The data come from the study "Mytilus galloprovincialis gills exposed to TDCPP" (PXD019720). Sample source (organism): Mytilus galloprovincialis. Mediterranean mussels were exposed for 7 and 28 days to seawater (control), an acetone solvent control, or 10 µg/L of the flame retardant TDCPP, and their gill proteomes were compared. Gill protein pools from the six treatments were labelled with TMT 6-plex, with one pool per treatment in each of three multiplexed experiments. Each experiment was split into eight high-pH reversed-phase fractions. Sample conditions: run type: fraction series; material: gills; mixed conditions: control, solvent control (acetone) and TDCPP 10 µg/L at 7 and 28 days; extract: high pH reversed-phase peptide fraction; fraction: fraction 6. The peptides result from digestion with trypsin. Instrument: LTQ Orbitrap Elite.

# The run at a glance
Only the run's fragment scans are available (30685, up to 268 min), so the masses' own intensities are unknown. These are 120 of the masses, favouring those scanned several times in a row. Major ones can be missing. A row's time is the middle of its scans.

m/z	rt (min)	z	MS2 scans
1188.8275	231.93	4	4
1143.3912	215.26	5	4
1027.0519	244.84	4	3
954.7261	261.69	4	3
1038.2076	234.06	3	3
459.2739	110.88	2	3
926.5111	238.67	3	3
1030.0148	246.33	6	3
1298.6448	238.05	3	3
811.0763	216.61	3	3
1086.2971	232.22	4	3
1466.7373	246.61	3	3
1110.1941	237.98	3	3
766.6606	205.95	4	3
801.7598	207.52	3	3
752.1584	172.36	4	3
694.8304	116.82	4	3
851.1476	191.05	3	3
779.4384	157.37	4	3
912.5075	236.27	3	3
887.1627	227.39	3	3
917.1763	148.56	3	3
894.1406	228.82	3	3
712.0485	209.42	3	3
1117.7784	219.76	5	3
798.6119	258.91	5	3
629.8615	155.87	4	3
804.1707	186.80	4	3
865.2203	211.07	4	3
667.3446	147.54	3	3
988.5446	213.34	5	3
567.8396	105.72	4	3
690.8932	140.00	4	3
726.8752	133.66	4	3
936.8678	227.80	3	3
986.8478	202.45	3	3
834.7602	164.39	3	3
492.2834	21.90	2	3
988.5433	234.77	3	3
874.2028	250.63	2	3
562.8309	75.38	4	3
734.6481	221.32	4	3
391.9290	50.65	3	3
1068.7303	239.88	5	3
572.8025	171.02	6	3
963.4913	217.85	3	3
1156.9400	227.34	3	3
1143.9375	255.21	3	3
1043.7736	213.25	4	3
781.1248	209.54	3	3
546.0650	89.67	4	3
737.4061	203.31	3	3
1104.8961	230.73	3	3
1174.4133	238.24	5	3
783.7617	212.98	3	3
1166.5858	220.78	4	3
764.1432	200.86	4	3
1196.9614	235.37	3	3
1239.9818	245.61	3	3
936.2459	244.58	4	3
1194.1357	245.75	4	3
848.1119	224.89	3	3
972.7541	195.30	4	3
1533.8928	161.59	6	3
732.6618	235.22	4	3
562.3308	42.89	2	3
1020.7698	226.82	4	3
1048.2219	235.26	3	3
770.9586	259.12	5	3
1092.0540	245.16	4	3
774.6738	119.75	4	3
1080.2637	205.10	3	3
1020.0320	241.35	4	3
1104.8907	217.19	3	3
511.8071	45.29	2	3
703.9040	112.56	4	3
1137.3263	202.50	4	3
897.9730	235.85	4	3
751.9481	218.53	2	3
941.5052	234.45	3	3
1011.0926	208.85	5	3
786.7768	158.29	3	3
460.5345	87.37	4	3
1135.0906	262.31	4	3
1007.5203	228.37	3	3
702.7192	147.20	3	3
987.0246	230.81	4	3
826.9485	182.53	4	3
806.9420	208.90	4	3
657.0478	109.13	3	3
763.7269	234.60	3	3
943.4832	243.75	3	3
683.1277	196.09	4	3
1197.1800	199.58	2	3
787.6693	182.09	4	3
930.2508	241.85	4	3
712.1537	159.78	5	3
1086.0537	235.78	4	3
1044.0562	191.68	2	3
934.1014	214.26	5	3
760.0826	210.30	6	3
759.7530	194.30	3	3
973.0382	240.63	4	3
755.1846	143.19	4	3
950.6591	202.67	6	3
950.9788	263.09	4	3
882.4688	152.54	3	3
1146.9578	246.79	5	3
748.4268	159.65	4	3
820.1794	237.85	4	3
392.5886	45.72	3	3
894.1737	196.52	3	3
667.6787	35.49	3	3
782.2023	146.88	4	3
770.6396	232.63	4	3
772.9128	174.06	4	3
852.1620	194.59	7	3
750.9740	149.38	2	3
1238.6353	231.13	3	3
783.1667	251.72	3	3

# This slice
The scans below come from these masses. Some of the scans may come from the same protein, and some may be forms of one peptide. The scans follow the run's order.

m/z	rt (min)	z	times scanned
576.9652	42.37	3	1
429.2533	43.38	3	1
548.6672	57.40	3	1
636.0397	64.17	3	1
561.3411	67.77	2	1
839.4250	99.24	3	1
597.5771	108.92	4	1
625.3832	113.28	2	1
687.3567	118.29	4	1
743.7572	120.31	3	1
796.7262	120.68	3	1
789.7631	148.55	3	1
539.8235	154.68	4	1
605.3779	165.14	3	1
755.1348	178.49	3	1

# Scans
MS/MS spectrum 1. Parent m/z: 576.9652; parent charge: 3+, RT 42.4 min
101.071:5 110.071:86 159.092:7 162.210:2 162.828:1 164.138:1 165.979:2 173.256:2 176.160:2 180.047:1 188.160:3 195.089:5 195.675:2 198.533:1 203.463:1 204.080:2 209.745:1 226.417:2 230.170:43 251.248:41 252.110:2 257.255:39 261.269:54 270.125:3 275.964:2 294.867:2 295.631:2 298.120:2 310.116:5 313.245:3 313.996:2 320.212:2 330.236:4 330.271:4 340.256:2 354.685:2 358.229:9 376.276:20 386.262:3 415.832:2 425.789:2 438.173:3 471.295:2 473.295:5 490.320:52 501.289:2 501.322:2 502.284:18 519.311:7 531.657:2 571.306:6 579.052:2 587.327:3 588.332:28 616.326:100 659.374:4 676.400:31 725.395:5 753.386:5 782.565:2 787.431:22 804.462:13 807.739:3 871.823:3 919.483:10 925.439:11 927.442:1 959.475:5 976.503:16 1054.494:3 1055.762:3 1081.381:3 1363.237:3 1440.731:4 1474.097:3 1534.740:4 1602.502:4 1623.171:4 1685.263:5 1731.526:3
Fragment annotation:
| m/z | ion |
|---|---|
| 376.276 | y1 |
| 490.320 | y2 |
| 676.400 | y3 |
| 804.462 | y4 |
| 919.483 | y5 |
| 976.503 | y6 |
| 358.229 | b1 |
| 502.284 | b3 |
| 616.326 | b4 |
| 753.386 | b5 |
| 925.439 | b7 |
| 473.295 | y2-NH3 |
| 659.374 | y3-NH3 |
| 787.431 | y4-NH3 |
| 959.475 | y6-NH3 |
| 330.236 | a1 |
| 588.332 | a4 |
| 725.395 | a5 |
| 195.089 | internal-HG |
| 252.110 | internal-NH |
| 310.116 | internal-HGD |
| 438.173 | internal-HGDQ |
| 101.071 | Q immonium |
| 110.071 | H immonium |
| 159.092 | W immonium |
| 230.170 | intact tag |
Candidates:
  (+229.16)-QSGNHGDQWNK(+229.16) 0.99

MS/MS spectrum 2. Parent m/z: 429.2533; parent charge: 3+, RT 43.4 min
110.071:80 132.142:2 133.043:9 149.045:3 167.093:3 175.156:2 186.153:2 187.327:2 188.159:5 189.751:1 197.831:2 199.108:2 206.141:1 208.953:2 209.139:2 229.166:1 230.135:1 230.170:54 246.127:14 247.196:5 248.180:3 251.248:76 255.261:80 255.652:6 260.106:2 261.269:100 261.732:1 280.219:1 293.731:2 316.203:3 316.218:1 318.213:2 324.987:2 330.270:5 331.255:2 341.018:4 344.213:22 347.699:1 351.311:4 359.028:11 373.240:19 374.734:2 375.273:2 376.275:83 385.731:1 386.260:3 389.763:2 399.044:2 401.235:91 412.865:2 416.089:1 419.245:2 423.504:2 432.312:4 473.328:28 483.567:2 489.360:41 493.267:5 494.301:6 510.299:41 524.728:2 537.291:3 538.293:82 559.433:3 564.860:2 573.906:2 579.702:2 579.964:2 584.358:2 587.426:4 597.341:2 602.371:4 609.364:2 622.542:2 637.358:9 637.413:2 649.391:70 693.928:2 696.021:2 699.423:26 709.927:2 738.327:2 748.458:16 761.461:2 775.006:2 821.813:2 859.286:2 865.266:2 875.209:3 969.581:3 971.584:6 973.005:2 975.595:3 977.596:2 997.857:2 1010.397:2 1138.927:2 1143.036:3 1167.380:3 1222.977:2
Fragment annotation:
| m/z | ion |
|---|---|
| 376.275 | y1 |
| 489.360 | y2 |
| 649.391 | y3 |
| 748.458 | y4 |
| 374.734 | y4++ |
| 344.213 | b1 |
| 401.235 | b2 |
| 538.293 | b3 |
| 637.358 | b4 |
| 316.218 | a1 |
| 373.240 | a2 |
| 510.299 | a3 |
| 609.364 | a4 |
| 260.106 | internal-VC(+57.02) |
| 110.071 | H immonium |
| 133.043 | C(cam) immonium |
| 230.170 | intact tag |
Candidates:
  (+229.16)-NGHVC(+57.02)IK(+229.16) 0.99

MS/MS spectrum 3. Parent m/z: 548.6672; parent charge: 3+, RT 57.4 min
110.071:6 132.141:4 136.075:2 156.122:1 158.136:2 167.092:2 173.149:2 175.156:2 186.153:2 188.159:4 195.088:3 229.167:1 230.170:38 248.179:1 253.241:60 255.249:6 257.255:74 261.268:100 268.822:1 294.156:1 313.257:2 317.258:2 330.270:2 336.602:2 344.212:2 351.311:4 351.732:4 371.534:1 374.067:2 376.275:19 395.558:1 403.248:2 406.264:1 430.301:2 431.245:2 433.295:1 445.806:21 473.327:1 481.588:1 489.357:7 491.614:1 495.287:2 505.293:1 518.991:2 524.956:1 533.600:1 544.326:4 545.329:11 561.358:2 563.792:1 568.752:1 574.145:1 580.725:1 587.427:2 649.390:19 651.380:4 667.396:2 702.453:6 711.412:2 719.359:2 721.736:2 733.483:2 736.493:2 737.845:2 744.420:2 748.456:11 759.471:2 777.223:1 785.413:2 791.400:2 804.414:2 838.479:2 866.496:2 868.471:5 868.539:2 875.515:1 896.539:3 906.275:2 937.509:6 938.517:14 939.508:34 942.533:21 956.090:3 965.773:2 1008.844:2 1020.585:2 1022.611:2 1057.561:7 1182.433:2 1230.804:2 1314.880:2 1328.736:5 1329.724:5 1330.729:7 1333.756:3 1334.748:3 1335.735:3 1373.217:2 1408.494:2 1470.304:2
Compared with scan 2, this peptide measures about 358.24 Da heavier. The peaks in common include scan 2's y1, y2, y3 and y4. Moved by the same mass: that scan's b1 to 702.453 (b2 here), b2 to 759.471 (b3 here), b3 to 896.539 (b4 here).
Fragment annotation:
| m/z | ion |
|---|---|
| 376.275 | y1 |
| 489.357 | y2 |
| 649.390 | y3 |
| 748.456 | y4 |
| 942.533 | y6 |
| 1057.561 | y7 |
| 587.427 | b1 |
| 702.453 | b2 |
| 351.732 | b2++ |
| 759.471 | b3 |
| 896.539 | b4 |
| 868.539 | a4 |
| 110.071 | H immonium |
| 230.170 | intact tag |
Candidates:
  (+229.16)-K(+229.16)N(+0.98)GHVC(+57.02)IK(+229.16) 0.99

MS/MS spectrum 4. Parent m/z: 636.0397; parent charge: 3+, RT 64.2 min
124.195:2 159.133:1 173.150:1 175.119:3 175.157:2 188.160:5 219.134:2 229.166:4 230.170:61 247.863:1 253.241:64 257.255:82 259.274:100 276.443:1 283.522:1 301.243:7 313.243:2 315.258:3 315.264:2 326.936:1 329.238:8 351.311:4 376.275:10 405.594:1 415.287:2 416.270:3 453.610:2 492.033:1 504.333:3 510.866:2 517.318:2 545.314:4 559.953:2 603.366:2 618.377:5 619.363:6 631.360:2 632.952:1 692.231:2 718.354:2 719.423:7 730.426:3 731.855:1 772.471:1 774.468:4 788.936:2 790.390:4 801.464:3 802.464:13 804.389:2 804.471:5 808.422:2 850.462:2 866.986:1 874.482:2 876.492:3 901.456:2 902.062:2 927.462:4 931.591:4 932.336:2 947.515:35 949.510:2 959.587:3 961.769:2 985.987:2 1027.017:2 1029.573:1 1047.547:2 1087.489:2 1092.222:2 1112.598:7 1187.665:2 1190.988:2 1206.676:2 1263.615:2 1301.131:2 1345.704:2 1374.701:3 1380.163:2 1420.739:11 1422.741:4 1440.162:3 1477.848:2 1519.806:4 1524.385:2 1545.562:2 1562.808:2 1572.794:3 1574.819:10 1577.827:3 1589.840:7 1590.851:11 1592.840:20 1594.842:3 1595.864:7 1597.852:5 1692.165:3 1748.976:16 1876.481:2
Fragment annotation:
| m/z | ion |
|---|---|
| 376.275 | y1 |
| 504.333 | y2 |
| 618.377 | y3 |
| 719.423 | y4 |
| 850.462 | y5 |
| 947.515 | y6 |
| 329.238 | b1 |
| 416.270 | b2 |
| 545.314 | b3 |
| 959.587 | b5 |
| 301.243 | a1 |
| 517.318 | a3 |
| 931.591 | a5 |
| 230.170 | intact tag |
Candidates:
  (+229.16)-VSEGK(+229.16)PMTNQK(+229.16) 0.90

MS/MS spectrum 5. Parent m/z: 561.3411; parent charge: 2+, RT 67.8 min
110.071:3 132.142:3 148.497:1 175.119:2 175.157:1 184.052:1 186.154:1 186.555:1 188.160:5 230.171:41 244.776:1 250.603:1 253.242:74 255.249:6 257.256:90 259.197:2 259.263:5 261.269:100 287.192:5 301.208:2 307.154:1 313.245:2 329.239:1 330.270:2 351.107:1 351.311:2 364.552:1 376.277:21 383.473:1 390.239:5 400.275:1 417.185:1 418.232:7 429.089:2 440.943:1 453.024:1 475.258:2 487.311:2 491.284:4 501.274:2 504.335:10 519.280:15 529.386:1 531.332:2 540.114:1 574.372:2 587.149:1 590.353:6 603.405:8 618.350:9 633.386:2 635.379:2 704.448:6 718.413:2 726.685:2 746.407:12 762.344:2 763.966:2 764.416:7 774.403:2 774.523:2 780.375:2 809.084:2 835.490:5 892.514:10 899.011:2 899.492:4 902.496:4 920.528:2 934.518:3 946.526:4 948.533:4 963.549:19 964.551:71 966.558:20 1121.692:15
Fragment annotation: no assignments
Candidates: none found

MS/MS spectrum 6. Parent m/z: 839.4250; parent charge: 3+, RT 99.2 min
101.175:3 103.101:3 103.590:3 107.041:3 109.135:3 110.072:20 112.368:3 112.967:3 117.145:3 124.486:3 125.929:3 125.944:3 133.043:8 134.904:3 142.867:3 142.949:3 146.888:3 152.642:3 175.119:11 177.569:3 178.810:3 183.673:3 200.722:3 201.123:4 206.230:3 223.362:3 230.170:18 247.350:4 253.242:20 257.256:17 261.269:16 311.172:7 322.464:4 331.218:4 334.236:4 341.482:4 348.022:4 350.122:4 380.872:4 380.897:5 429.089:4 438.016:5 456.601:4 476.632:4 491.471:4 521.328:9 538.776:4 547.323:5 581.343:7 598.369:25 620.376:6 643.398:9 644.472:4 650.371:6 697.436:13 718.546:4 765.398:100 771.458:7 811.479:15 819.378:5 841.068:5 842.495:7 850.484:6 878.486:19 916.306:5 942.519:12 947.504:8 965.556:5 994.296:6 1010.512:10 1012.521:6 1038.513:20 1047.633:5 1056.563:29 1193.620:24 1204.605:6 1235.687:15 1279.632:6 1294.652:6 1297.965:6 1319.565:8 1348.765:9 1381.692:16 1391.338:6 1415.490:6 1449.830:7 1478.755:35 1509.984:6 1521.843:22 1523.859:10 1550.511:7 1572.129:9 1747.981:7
Fragment annotation:
| m/z | ion |
|---|---|
| 175.119 | y1 |
| 598.369 | y5 |
| 697.436 | y6 |
| 811.479 | y7 |
| 942.519 | y8 |
| 1056.563 | y9 |
| 1193.620 | y10 |
| 1381.692 | y12 |
| 1478.755 | y13 |
| 521.328 | b2 |
| 650.371 | b3 |
| 765.398 | b4 |
| 878.486 | b5 |
| 1038.513 | b6 |
| 581.343 | y5-NH3 |
| 850.484 | a5 |
| 1010.512 | a6 |
| 311.172 | internal-NVP |
| 110.072 | H immonium |
| 133.043 | C(cam) immonium |
| 230.170 | intact tag |
Candidates:
  K(+229.16)YEDIC(+57.02)PSTHNMNVPNVIR 0.98

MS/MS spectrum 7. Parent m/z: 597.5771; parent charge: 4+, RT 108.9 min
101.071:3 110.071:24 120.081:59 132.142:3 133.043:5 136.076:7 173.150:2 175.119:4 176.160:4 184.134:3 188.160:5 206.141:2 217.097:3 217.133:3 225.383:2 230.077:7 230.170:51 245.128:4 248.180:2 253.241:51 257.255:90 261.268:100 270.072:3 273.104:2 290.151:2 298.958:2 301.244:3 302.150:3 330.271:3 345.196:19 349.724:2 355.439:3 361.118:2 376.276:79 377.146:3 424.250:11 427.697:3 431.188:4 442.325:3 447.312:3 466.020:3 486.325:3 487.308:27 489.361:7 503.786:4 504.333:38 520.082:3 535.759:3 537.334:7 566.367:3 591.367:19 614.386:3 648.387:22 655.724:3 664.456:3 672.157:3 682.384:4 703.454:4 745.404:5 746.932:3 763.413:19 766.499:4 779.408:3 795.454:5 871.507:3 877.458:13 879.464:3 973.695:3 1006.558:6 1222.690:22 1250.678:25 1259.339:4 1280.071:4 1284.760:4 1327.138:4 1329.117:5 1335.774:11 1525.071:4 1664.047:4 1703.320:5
Fragment annotation:
| m/z | ion |
|---|---|
| 376.276 | y1 |
| 504.333 | y2 |
| 591.367 | y3 |
| 648.387 | y4 |
| 763.413 | y5 |
| 877.458 | y6 |
| 345.196 | b1 |
| 614.386 | b3 |
| 1006.558 | b7 |
| 503.786 | b7++ |
| 1250.678 | b9 |
| 682.384 | b10++ |
| 486.325 | y2-H2O |
| 487.308 | y2-NH3 |
| 745.404 | y5-H2O |
| 779.408 | y12-H2O++ |
| 795.454 | b5-NH3 |
| 1222.690 | a9 |
| 217.133 | internal-PF-CO |
| 230.077 | internal-ND |
| 245.128 | internal-PF |
| 302.150 | internal-GPF |
| 377.146 | internal-FND |
| 101.071 | Q immonium |
| 110.071 | H immonium |
| 120.081 | F immonium |
| 230.170 | intact tag |
Candidates:
  (+229.16)-DLRPTHGPFIFNDGSQK(+229.16) 0.99

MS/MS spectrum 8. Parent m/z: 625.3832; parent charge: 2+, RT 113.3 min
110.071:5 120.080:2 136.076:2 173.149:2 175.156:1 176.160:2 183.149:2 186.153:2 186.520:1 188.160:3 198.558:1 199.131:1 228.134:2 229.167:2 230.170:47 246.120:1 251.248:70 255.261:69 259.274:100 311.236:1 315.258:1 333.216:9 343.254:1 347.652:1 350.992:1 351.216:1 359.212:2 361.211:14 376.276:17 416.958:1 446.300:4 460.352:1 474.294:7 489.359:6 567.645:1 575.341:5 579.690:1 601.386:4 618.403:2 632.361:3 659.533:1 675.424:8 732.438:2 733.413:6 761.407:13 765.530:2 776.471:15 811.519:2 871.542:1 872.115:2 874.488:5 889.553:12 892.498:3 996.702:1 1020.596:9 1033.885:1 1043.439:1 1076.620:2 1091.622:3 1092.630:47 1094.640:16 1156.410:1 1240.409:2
Fragment annotation:
| m/z | ion |
|---|---|
| 376.276 | y1 |
| 489.359 | y2 |
| 618.403 | y3 |
| 675.424 | y4 |
| 776.471 | y5 |
| 889.553 | y6 |
| 361.211 | b1 |
| 474.294 | b2 |
| 575.341 | b3 |
| 632.361 | b4 |
| 761.407 | b5 |
| 874.488 | b6 |
| 871.542 | y6-H2O |
| 333.216 | a1 |
| 446.300 | a2 |
| 733.413 | a5 |
| 230.170 | intact tag |
Candidates:
  (+229.16)-MLTGELK(+229.16) 0.99

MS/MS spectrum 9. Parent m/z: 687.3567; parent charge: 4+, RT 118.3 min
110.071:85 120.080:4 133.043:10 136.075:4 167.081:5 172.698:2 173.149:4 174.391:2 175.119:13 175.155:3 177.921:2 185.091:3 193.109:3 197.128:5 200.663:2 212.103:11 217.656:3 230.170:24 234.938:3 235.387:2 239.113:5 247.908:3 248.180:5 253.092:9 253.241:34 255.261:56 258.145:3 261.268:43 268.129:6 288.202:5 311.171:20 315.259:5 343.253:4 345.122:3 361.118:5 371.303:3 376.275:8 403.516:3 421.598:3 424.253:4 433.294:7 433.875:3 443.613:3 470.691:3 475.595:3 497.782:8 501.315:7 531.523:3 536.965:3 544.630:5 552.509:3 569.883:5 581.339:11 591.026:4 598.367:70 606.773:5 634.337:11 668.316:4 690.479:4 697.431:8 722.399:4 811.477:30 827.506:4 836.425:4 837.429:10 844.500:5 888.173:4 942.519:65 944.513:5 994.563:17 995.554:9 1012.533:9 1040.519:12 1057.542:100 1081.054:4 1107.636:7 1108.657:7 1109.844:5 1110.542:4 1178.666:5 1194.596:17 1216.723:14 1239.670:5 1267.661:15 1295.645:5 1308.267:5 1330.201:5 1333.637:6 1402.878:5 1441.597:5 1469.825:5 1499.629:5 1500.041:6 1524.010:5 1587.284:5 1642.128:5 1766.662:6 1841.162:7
Compared with scan 6, this peptide measures about 230.14 Da heavier. Recurring here: scan 6's y1, y5, y6, y7 and y8.
Fragment annotation:
| m/z | ion |
|---|---|
| 175.119 | y1 |
| 288.202 | y2 |
| 501.315 | y4 |
| 598.367 | y5 |
| 697.431 | y6 |
| 811.477 | y7 |
| 942.519 | y8 |
| 1057.542 | y9 |
| 1194.596 | y10 |
| 1295.645 | y11 |
| 994.563 | b4 |
| 497.782 | b4++ |
| 1107.636 | b5 |
| 1267.661 | b6 |
| 634.337 | b6++ |
| 581.339 | y5-NH3 |
| 1040.519 | y9-NH3 |
| 836.425 | b10-H2O++ |
| 1239.670 | a6 |
| 167.081 | internal-PS-H2O |
| 185.091 | internal-PS |
| 197.128 | internal-VP |
| 212.103 | internal-PN |
| 239.113 | internal-TH |
| 253.092 | internal-HN(+0.98) |
| 311.171 | internal-NVP |
| 345.122 | internal-C(+57.02)PS |
| 361.118 | internal-N(+0.98)MN |
| 424.253 | internal-PNVI |
| 110.071 | H immonium |
| 133.043 | C(cam) immonium |
| 136.075 | Y immonium |
| 230.170 | intact tag |
Candidates:
  (+229.16)-K(+229.16)YEDIC(+57.02)PSTHN(+0.98)MNVPNVIR 0.99

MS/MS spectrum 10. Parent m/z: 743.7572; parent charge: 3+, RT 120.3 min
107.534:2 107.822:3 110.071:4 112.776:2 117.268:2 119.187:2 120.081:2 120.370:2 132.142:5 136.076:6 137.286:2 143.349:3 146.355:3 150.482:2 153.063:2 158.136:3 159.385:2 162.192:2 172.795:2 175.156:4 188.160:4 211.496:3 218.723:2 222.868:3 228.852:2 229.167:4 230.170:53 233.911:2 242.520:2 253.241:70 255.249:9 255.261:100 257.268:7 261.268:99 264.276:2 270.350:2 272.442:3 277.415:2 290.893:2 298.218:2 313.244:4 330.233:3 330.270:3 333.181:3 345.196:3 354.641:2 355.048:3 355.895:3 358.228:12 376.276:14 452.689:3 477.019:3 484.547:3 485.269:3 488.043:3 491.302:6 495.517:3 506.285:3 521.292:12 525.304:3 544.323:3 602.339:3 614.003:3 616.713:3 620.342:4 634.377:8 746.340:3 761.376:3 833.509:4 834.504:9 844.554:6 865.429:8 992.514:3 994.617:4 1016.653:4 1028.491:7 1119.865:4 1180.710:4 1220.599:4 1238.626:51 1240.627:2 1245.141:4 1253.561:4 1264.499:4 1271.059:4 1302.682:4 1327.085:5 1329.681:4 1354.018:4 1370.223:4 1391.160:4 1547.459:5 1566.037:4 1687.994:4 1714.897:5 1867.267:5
Fragment annotation:
| m/z | ion |
|---|---|
| 376.276 | y1 |
| 491.302 | y2 |
| 620.342 | y3 |
| 865.429 | y5 |
| 1028.491 | y6 |
| 1238.626 | y8 |
| 358.228 | b1 |
| 521.292 | b2 |
| 634.377 | b3 |
| 602.339 | y3-H2O |
| 330.233 | a1 |
| 136.076 | Y immonium |
| 230.170 | intact tag |
Candidates:
  (+229.16)-QYIK(+229.16)PIYNMEDK(+229.16) 0.99

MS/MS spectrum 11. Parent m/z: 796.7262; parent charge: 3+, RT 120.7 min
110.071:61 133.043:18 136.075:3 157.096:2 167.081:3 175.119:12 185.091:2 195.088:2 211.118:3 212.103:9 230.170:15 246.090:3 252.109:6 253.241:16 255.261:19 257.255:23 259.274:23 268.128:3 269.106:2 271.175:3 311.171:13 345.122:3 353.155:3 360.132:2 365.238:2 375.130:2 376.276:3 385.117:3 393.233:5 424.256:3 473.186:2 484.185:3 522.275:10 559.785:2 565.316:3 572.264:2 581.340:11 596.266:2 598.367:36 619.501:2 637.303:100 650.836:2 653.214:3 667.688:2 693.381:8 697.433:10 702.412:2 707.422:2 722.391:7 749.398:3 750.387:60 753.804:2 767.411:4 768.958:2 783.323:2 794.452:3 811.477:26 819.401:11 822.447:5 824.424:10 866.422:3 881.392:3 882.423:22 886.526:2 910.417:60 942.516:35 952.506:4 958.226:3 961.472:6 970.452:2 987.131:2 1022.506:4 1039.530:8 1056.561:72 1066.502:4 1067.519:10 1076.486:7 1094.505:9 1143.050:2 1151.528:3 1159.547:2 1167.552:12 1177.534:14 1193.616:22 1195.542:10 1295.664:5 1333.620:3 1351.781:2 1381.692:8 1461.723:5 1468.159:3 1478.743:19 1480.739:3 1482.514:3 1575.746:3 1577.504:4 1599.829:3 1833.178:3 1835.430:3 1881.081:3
Relative to scan 6, this peptide measures about 128.10 Da lighter. Shared peaks include that scan's y5, y6, y7, y8, y9, y10, y12 and y13. Shifted by that mass: scan 6's b2 to 393.233 (b1 here), b3 to 522.275 (b2 here), b4 to 637.303 (b3 here), b5 to 750.387 (b4 here), b6 to 910.417 (b5 here).
Fragment annotation:
| m/z | ion |
|---|---|
| 175.119 | y1 |
| 598.367 | y5 |
| 697.433 | y6 |
| 811.477 | y7 |
| 942.516 | y8 |
| 1056.561 | y9 |
| 1193.616 | y10 |
| 1381.692 | y12 |
| 1478.743 | y13 |
| 393.233 | b1 |
| 522.275 | b2 |
| 637.303 | b3 |
| 750.387 | b4 |
| 910.417 | b5 |
| 1094.505 | b7 |
| 1195.542 | b8 |
| 271.175 | y2-NH3 |
| 581.340 | y5-NH3 |
| 794.452 | y7-NH3 |
| 1039.530 | y9-NH3 |
| 1461.723 | y13-NH3 |
| 1076.486 | b7-H2O |
| 1177.534 | b8-H2O |
| 365.238 | a1 |
| 722.391 | a4 |
| 882.423 | a5 |
| 1066.502 | a7 |
| 1167.552 | a8 |
| 157.096 | internal-PS-CO |
| 167.081 | internal-PS-H2O |
| 185.091 | internal-PS |
| 212.103 | internal-PN |
| 246.090 | internal-NM |
| 252.109 | internal-HN |
| 311.171 | internal-NVP |
| 345.122 | internal-C(+57.02)PS |
| 353.155 | internal-THN |
| 360.132 | internal-NMN |
| 424.256 | internal-PNVI |
| 110.071 | H immonium |
| 133.043 | C(cam) immonium |
| 136.075 | Y immonium |
| 230.170 | intact tag |
Candidates:
  (+229.16)-YEDIC(+57.02)PSTHNMNVPNVIR 0.99

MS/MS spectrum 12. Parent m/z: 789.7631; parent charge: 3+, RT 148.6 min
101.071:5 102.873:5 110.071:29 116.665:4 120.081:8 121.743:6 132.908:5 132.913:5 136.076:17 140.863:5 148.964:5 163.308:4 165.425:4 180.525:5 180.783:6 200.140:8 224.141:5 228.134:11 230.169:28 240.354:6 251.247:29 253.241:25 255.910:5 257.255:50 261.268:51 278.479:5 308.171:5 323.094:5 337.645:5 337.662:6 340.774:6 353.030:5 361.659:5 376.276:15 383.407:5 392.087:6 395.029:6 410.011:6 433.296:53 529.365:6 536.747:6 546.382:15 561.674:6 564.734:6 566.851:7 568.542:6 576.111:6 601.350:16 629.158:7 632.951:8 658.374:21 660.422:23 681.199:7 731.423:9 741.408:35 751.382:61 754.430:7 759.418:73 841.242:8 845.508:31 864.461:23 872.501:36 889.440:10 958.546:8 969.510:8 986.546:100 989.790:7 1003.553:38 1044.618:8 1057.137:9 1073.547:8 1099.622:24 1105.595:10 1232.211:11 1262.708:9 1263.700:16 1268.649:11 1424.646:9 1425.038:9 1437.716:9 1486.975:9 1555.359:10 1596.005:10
Fragment annotation:
| m/z | ion |
|---|---|
| 376.276 | y1 |
| 433.296 | y2 |
| 546.382 | y3 |
| 660.422 | y4 |
| 845.508 | y6 |
| 1105.595 | y8 |
| 1268.649 | y9 |
| 601.350 | b4 |
| 658.374 | b5 |
| 759.418 | b6 |
| 872.501 | b7 |
| 986.546 | b8 |
| 1099.622 | b9 |
| 1262.708 | b10 |
| 741.408 | b6-H2O |
| 969.510 | b8-NH3 |
| 731.423 | a6 |
| 958.546 | a8 |
| 200.140 | internal-LN-CO |
| 228.134 | internal-LN |
| 101.071 | Q immonium |
| 136.076 | Y immonium |
| 230.169 | intact tag |
Candidates:
  (+229.16)-GTNVGTLNIYMEGQNIGK(+229.16) 0.99

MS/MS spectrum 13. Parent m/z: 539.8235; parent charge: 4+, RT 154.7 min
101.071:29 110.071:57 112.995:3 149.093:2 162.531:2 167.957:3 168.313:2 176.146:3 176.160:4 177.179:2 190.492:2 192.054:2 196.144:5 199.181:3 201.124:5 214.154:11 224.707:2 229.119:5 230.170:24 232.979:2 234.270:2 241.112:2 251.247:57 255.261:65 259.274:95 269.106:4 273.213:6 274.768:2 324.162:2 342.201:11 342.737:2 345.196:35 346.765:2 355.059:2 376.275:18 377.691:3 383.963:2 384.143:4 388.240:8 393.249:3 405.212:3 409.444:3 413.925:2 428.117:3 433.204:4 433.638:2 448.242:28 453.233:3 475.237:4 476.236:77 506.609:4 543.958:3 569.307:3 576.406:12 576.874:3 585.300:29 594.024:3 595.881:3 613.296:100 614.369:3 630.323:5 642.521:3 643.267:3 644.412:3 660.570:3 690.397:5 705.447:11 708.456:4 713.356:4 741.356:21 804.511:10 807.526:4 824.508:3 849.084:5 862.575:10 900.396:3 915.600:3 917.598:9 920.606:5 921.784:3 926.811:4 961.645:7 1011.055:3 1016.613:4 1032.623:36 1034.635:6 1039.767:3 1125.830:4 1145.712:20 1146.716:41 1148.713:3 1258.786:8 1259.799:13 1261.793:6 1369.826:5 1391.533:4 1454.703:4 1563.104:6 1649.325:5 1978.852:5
Fragment annotation:
| m/z | ion |
|---|---|
| 376.275 | y1 |
| 862.575 | y3 |
| 961.645 | y4 |
| 345.196 | b1 |
| 476.236 | b2 |
| 613.296 | b3 |
| 741.356 | b4 |
| 448.242 | a2 |
| 585.300 | a3 |
| 713.356 | a4 |
| 342.201 | internal-ILD |
| 101.071 | Q immonium |
| 110.071 | H immonium |
| 230.170 | intact tag |
Candidates:
  (+229.16)-DMHQILDLVEK(+229.16)K(+229.16) 0.99

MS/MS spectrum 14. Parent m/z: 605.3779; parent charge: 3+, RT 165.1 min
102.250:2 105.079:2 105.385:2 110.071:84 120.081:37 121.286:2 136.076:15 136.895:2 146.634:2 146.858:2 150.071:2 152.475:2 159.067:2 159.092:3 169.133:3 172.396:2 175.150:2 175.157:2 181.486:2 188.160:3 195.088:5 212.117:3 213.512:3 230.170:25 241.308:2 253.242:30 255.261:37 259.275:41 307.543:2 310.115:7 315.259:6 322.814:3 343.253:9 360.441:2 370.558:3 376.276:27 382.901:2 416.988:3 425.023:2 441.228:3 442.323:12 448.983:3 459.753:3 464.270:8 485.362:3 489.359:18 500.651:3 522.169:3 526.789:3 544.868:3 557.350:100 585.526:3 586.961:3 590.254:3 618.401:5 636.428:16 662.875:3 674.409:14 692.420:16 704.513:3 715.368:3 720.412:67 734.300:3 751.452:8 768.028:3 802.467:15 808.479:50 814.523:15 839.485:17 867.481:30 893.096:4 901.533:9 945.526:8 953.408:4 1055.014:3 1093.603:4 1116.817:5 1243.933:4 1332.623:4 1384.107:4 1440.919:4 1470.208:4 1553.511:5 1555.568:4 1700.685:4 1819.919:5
Fragment annotation:
| m/z | ion |
|---|---|
| 376.276 | y1 |
| 618.401 | y3 |
| 814.523 | y5 |
| 464.270 | b2 |
| 674.409 | b4 |
| 802.467 | b5 |
| 901.533 | b6 |
| 136.076 | Y immonium |
| 230.170 | intact tag |
Candidates:
  (+229.16)-YAPLQVVPVIEK(+229.16) 0.85
  (+229.16)-YAPLQVVPVEIK(+229.16) 0.05
The peaks leave doubt about the order of one residue pair.

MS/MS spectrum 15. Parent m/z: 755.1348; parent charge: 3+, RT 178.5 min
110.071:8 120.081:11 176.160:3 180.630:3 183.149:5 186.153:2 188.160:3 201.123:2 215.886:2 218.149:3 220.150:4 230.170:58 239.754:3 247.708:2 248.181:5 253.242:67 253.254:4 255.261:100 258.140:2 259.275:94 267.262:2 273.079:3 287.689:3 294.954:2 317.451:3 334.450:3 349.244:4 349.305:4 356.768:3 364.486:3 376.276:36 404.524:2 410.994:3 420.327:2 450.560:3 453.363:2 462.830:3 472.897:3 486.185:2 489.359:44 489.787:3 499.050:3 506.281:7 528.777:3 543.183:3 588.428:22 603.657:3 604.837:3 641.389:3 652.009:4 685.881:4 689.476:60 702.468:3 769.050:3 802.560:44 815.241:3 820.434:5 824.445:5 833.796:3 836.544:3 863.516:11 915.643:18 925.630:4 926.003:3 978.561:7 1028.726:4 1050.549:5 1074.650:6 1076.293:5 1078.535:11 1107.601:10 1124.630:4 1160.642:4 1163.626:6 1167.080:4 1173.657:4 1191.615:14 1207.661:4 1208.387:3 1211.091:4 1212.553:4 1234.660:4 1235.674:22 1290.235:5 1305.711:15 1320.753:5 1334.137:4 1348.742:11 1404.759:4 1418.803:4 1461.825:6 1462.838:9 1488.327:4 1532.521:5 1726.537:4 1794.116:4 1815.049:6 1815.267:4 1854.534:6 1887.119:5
Fragment annotation:
| m/z | ion |
|---|---|
| 376.276 | y1 |
| 489.359 | y2 |
| 588.428 | y3 |
| 689.476 | y4 |
| 802.560 | y5 |
| 915.643 | y6 |
| 1028.726 | y7 |
| 506.281 | b2 |
| 978.561 | b4 |
| 489.787 | b4++ |
| 1107.601 | b5 |
| 1235.674 | b6 |
| 1348.742 | b7 |
| 1461.825 | b8 |
| 349.244 | a1 |
| 1320.753 | a7 |
| 120.081 | F immonium |
| 230.170 | intact tag |
| 1462.838 | b8 isotope |
Candidates:
  (+229.16)-FEK(+229.16)DEQLLITVIK(+229.16) 0.99

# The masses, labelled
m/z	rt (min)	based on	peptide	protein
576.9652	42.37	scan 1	(+229.16)-QSGNHGDQWNK(+229.16)	Metalloendopeptidase (A0A8B6BG18)
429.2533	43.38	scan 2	(+229.16)-NGHVC(+57.02)IK(+229.16)	Translation initiation factor 5A (A0A8B6BUC5)
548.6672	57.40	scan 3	(+229.16)-K(+229.16)N(+0.98)GHVC(+57.02)IK(+229.16)	Translation initiation factor 5A (A0A8B6BUC5)
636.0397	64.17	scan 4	(+229.16)-VSEGK(+229.16)PMTNQK(+229.16)	Bleomycin hydrolase (A0A8B6C004)
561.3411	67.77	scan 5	unassigned	-
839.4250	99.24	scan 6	K(+229.16)YEDIC(+57.02)PSTHNMNVPNVIR	Translation initiation factor 5A (A0A8B6BUC5)
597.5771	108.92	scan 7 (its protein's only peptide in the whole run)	(+229.16)-DLRPTHGPFIFNDGSQK(+229.16)	ESCRT-I complex subunit TSG101 (A0A8B6C846) (rests on one peptide)
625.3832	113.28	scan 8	(+229.16)-MLTGELK(+229.16)	Tryptophan--tRNA ligase, cytoplasmic (A0A8B6CDT5)
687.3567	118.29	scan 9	(+229.16)-K(+229.16)YEDIC(+57.02)PSTHN(+0.98)MNVPNVIR	Translation initiation factor 5A (A0A8B6BUC5)
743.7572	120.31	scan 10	(+229.16)-QYIK(+229.16)PIYNMEDK(+229.16)	Bleomycin hydrolase (A0A8B6C004)
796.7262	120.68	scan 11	(+229.16)-YEDIC(+57.02)PSTHNMNVPNVIR	Translation initiation factor 5A (A0A8B6BUC5)
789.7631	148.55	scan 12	(+229.16)-GTNVGTLNIYMEGQNIGK(+229.16)	Metalloendopeptidase (A0A8B6BG18)
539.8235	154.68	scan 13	(+229.16)-DMHQILDLVEK(+229.16)K(+229.16)	Tryptophan--tRNA ligase, cytoplasmic (A0A8B6CDT5)
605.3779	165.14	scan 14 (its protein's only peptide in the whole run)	(+229.16)-YAPLQVVPVIEK(+229.16)	Cytoplasmic FMR1-interacting protein (A0A8B6F6V7) (rests on one peptide)
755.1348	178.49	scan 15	(+229.16)-FEK(+229.16)DEQLLITVIK(+229.16)	Translation initiation factor 5A (A0A8B6BUC5)

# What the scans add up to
- Scans 1 and 12: 2 peptides of Metalloendopeptidase (MGAL_10B067281, A0A8B6BG18). These scans cover residues 428-445 and 630-640 of its 919 residues.
- Scans 2, 3, 6, 9, 11 and 15: 5 peptides of Translation initiation factor 5A (MGAL_10B070807, A0A8B6BUC5). These scans cover residues 30-37, 71-89 and 130-142 of its 324 residues.
- Scans 4 and 10: 2 peptides of Bleomycin hydrolase (MGAL_10B074276, A0A8B6C004). These scans cover residues 58-68 and 256-267 of its 454 residues.
- Scans 8 and 13: 2 peptides of Tryptophan--tRNA ligase, cytoplasmic (MGAL_10B021588, A0A8B6CDT5). These scans cover residues 83-94 and 366-372 of its 411 residues.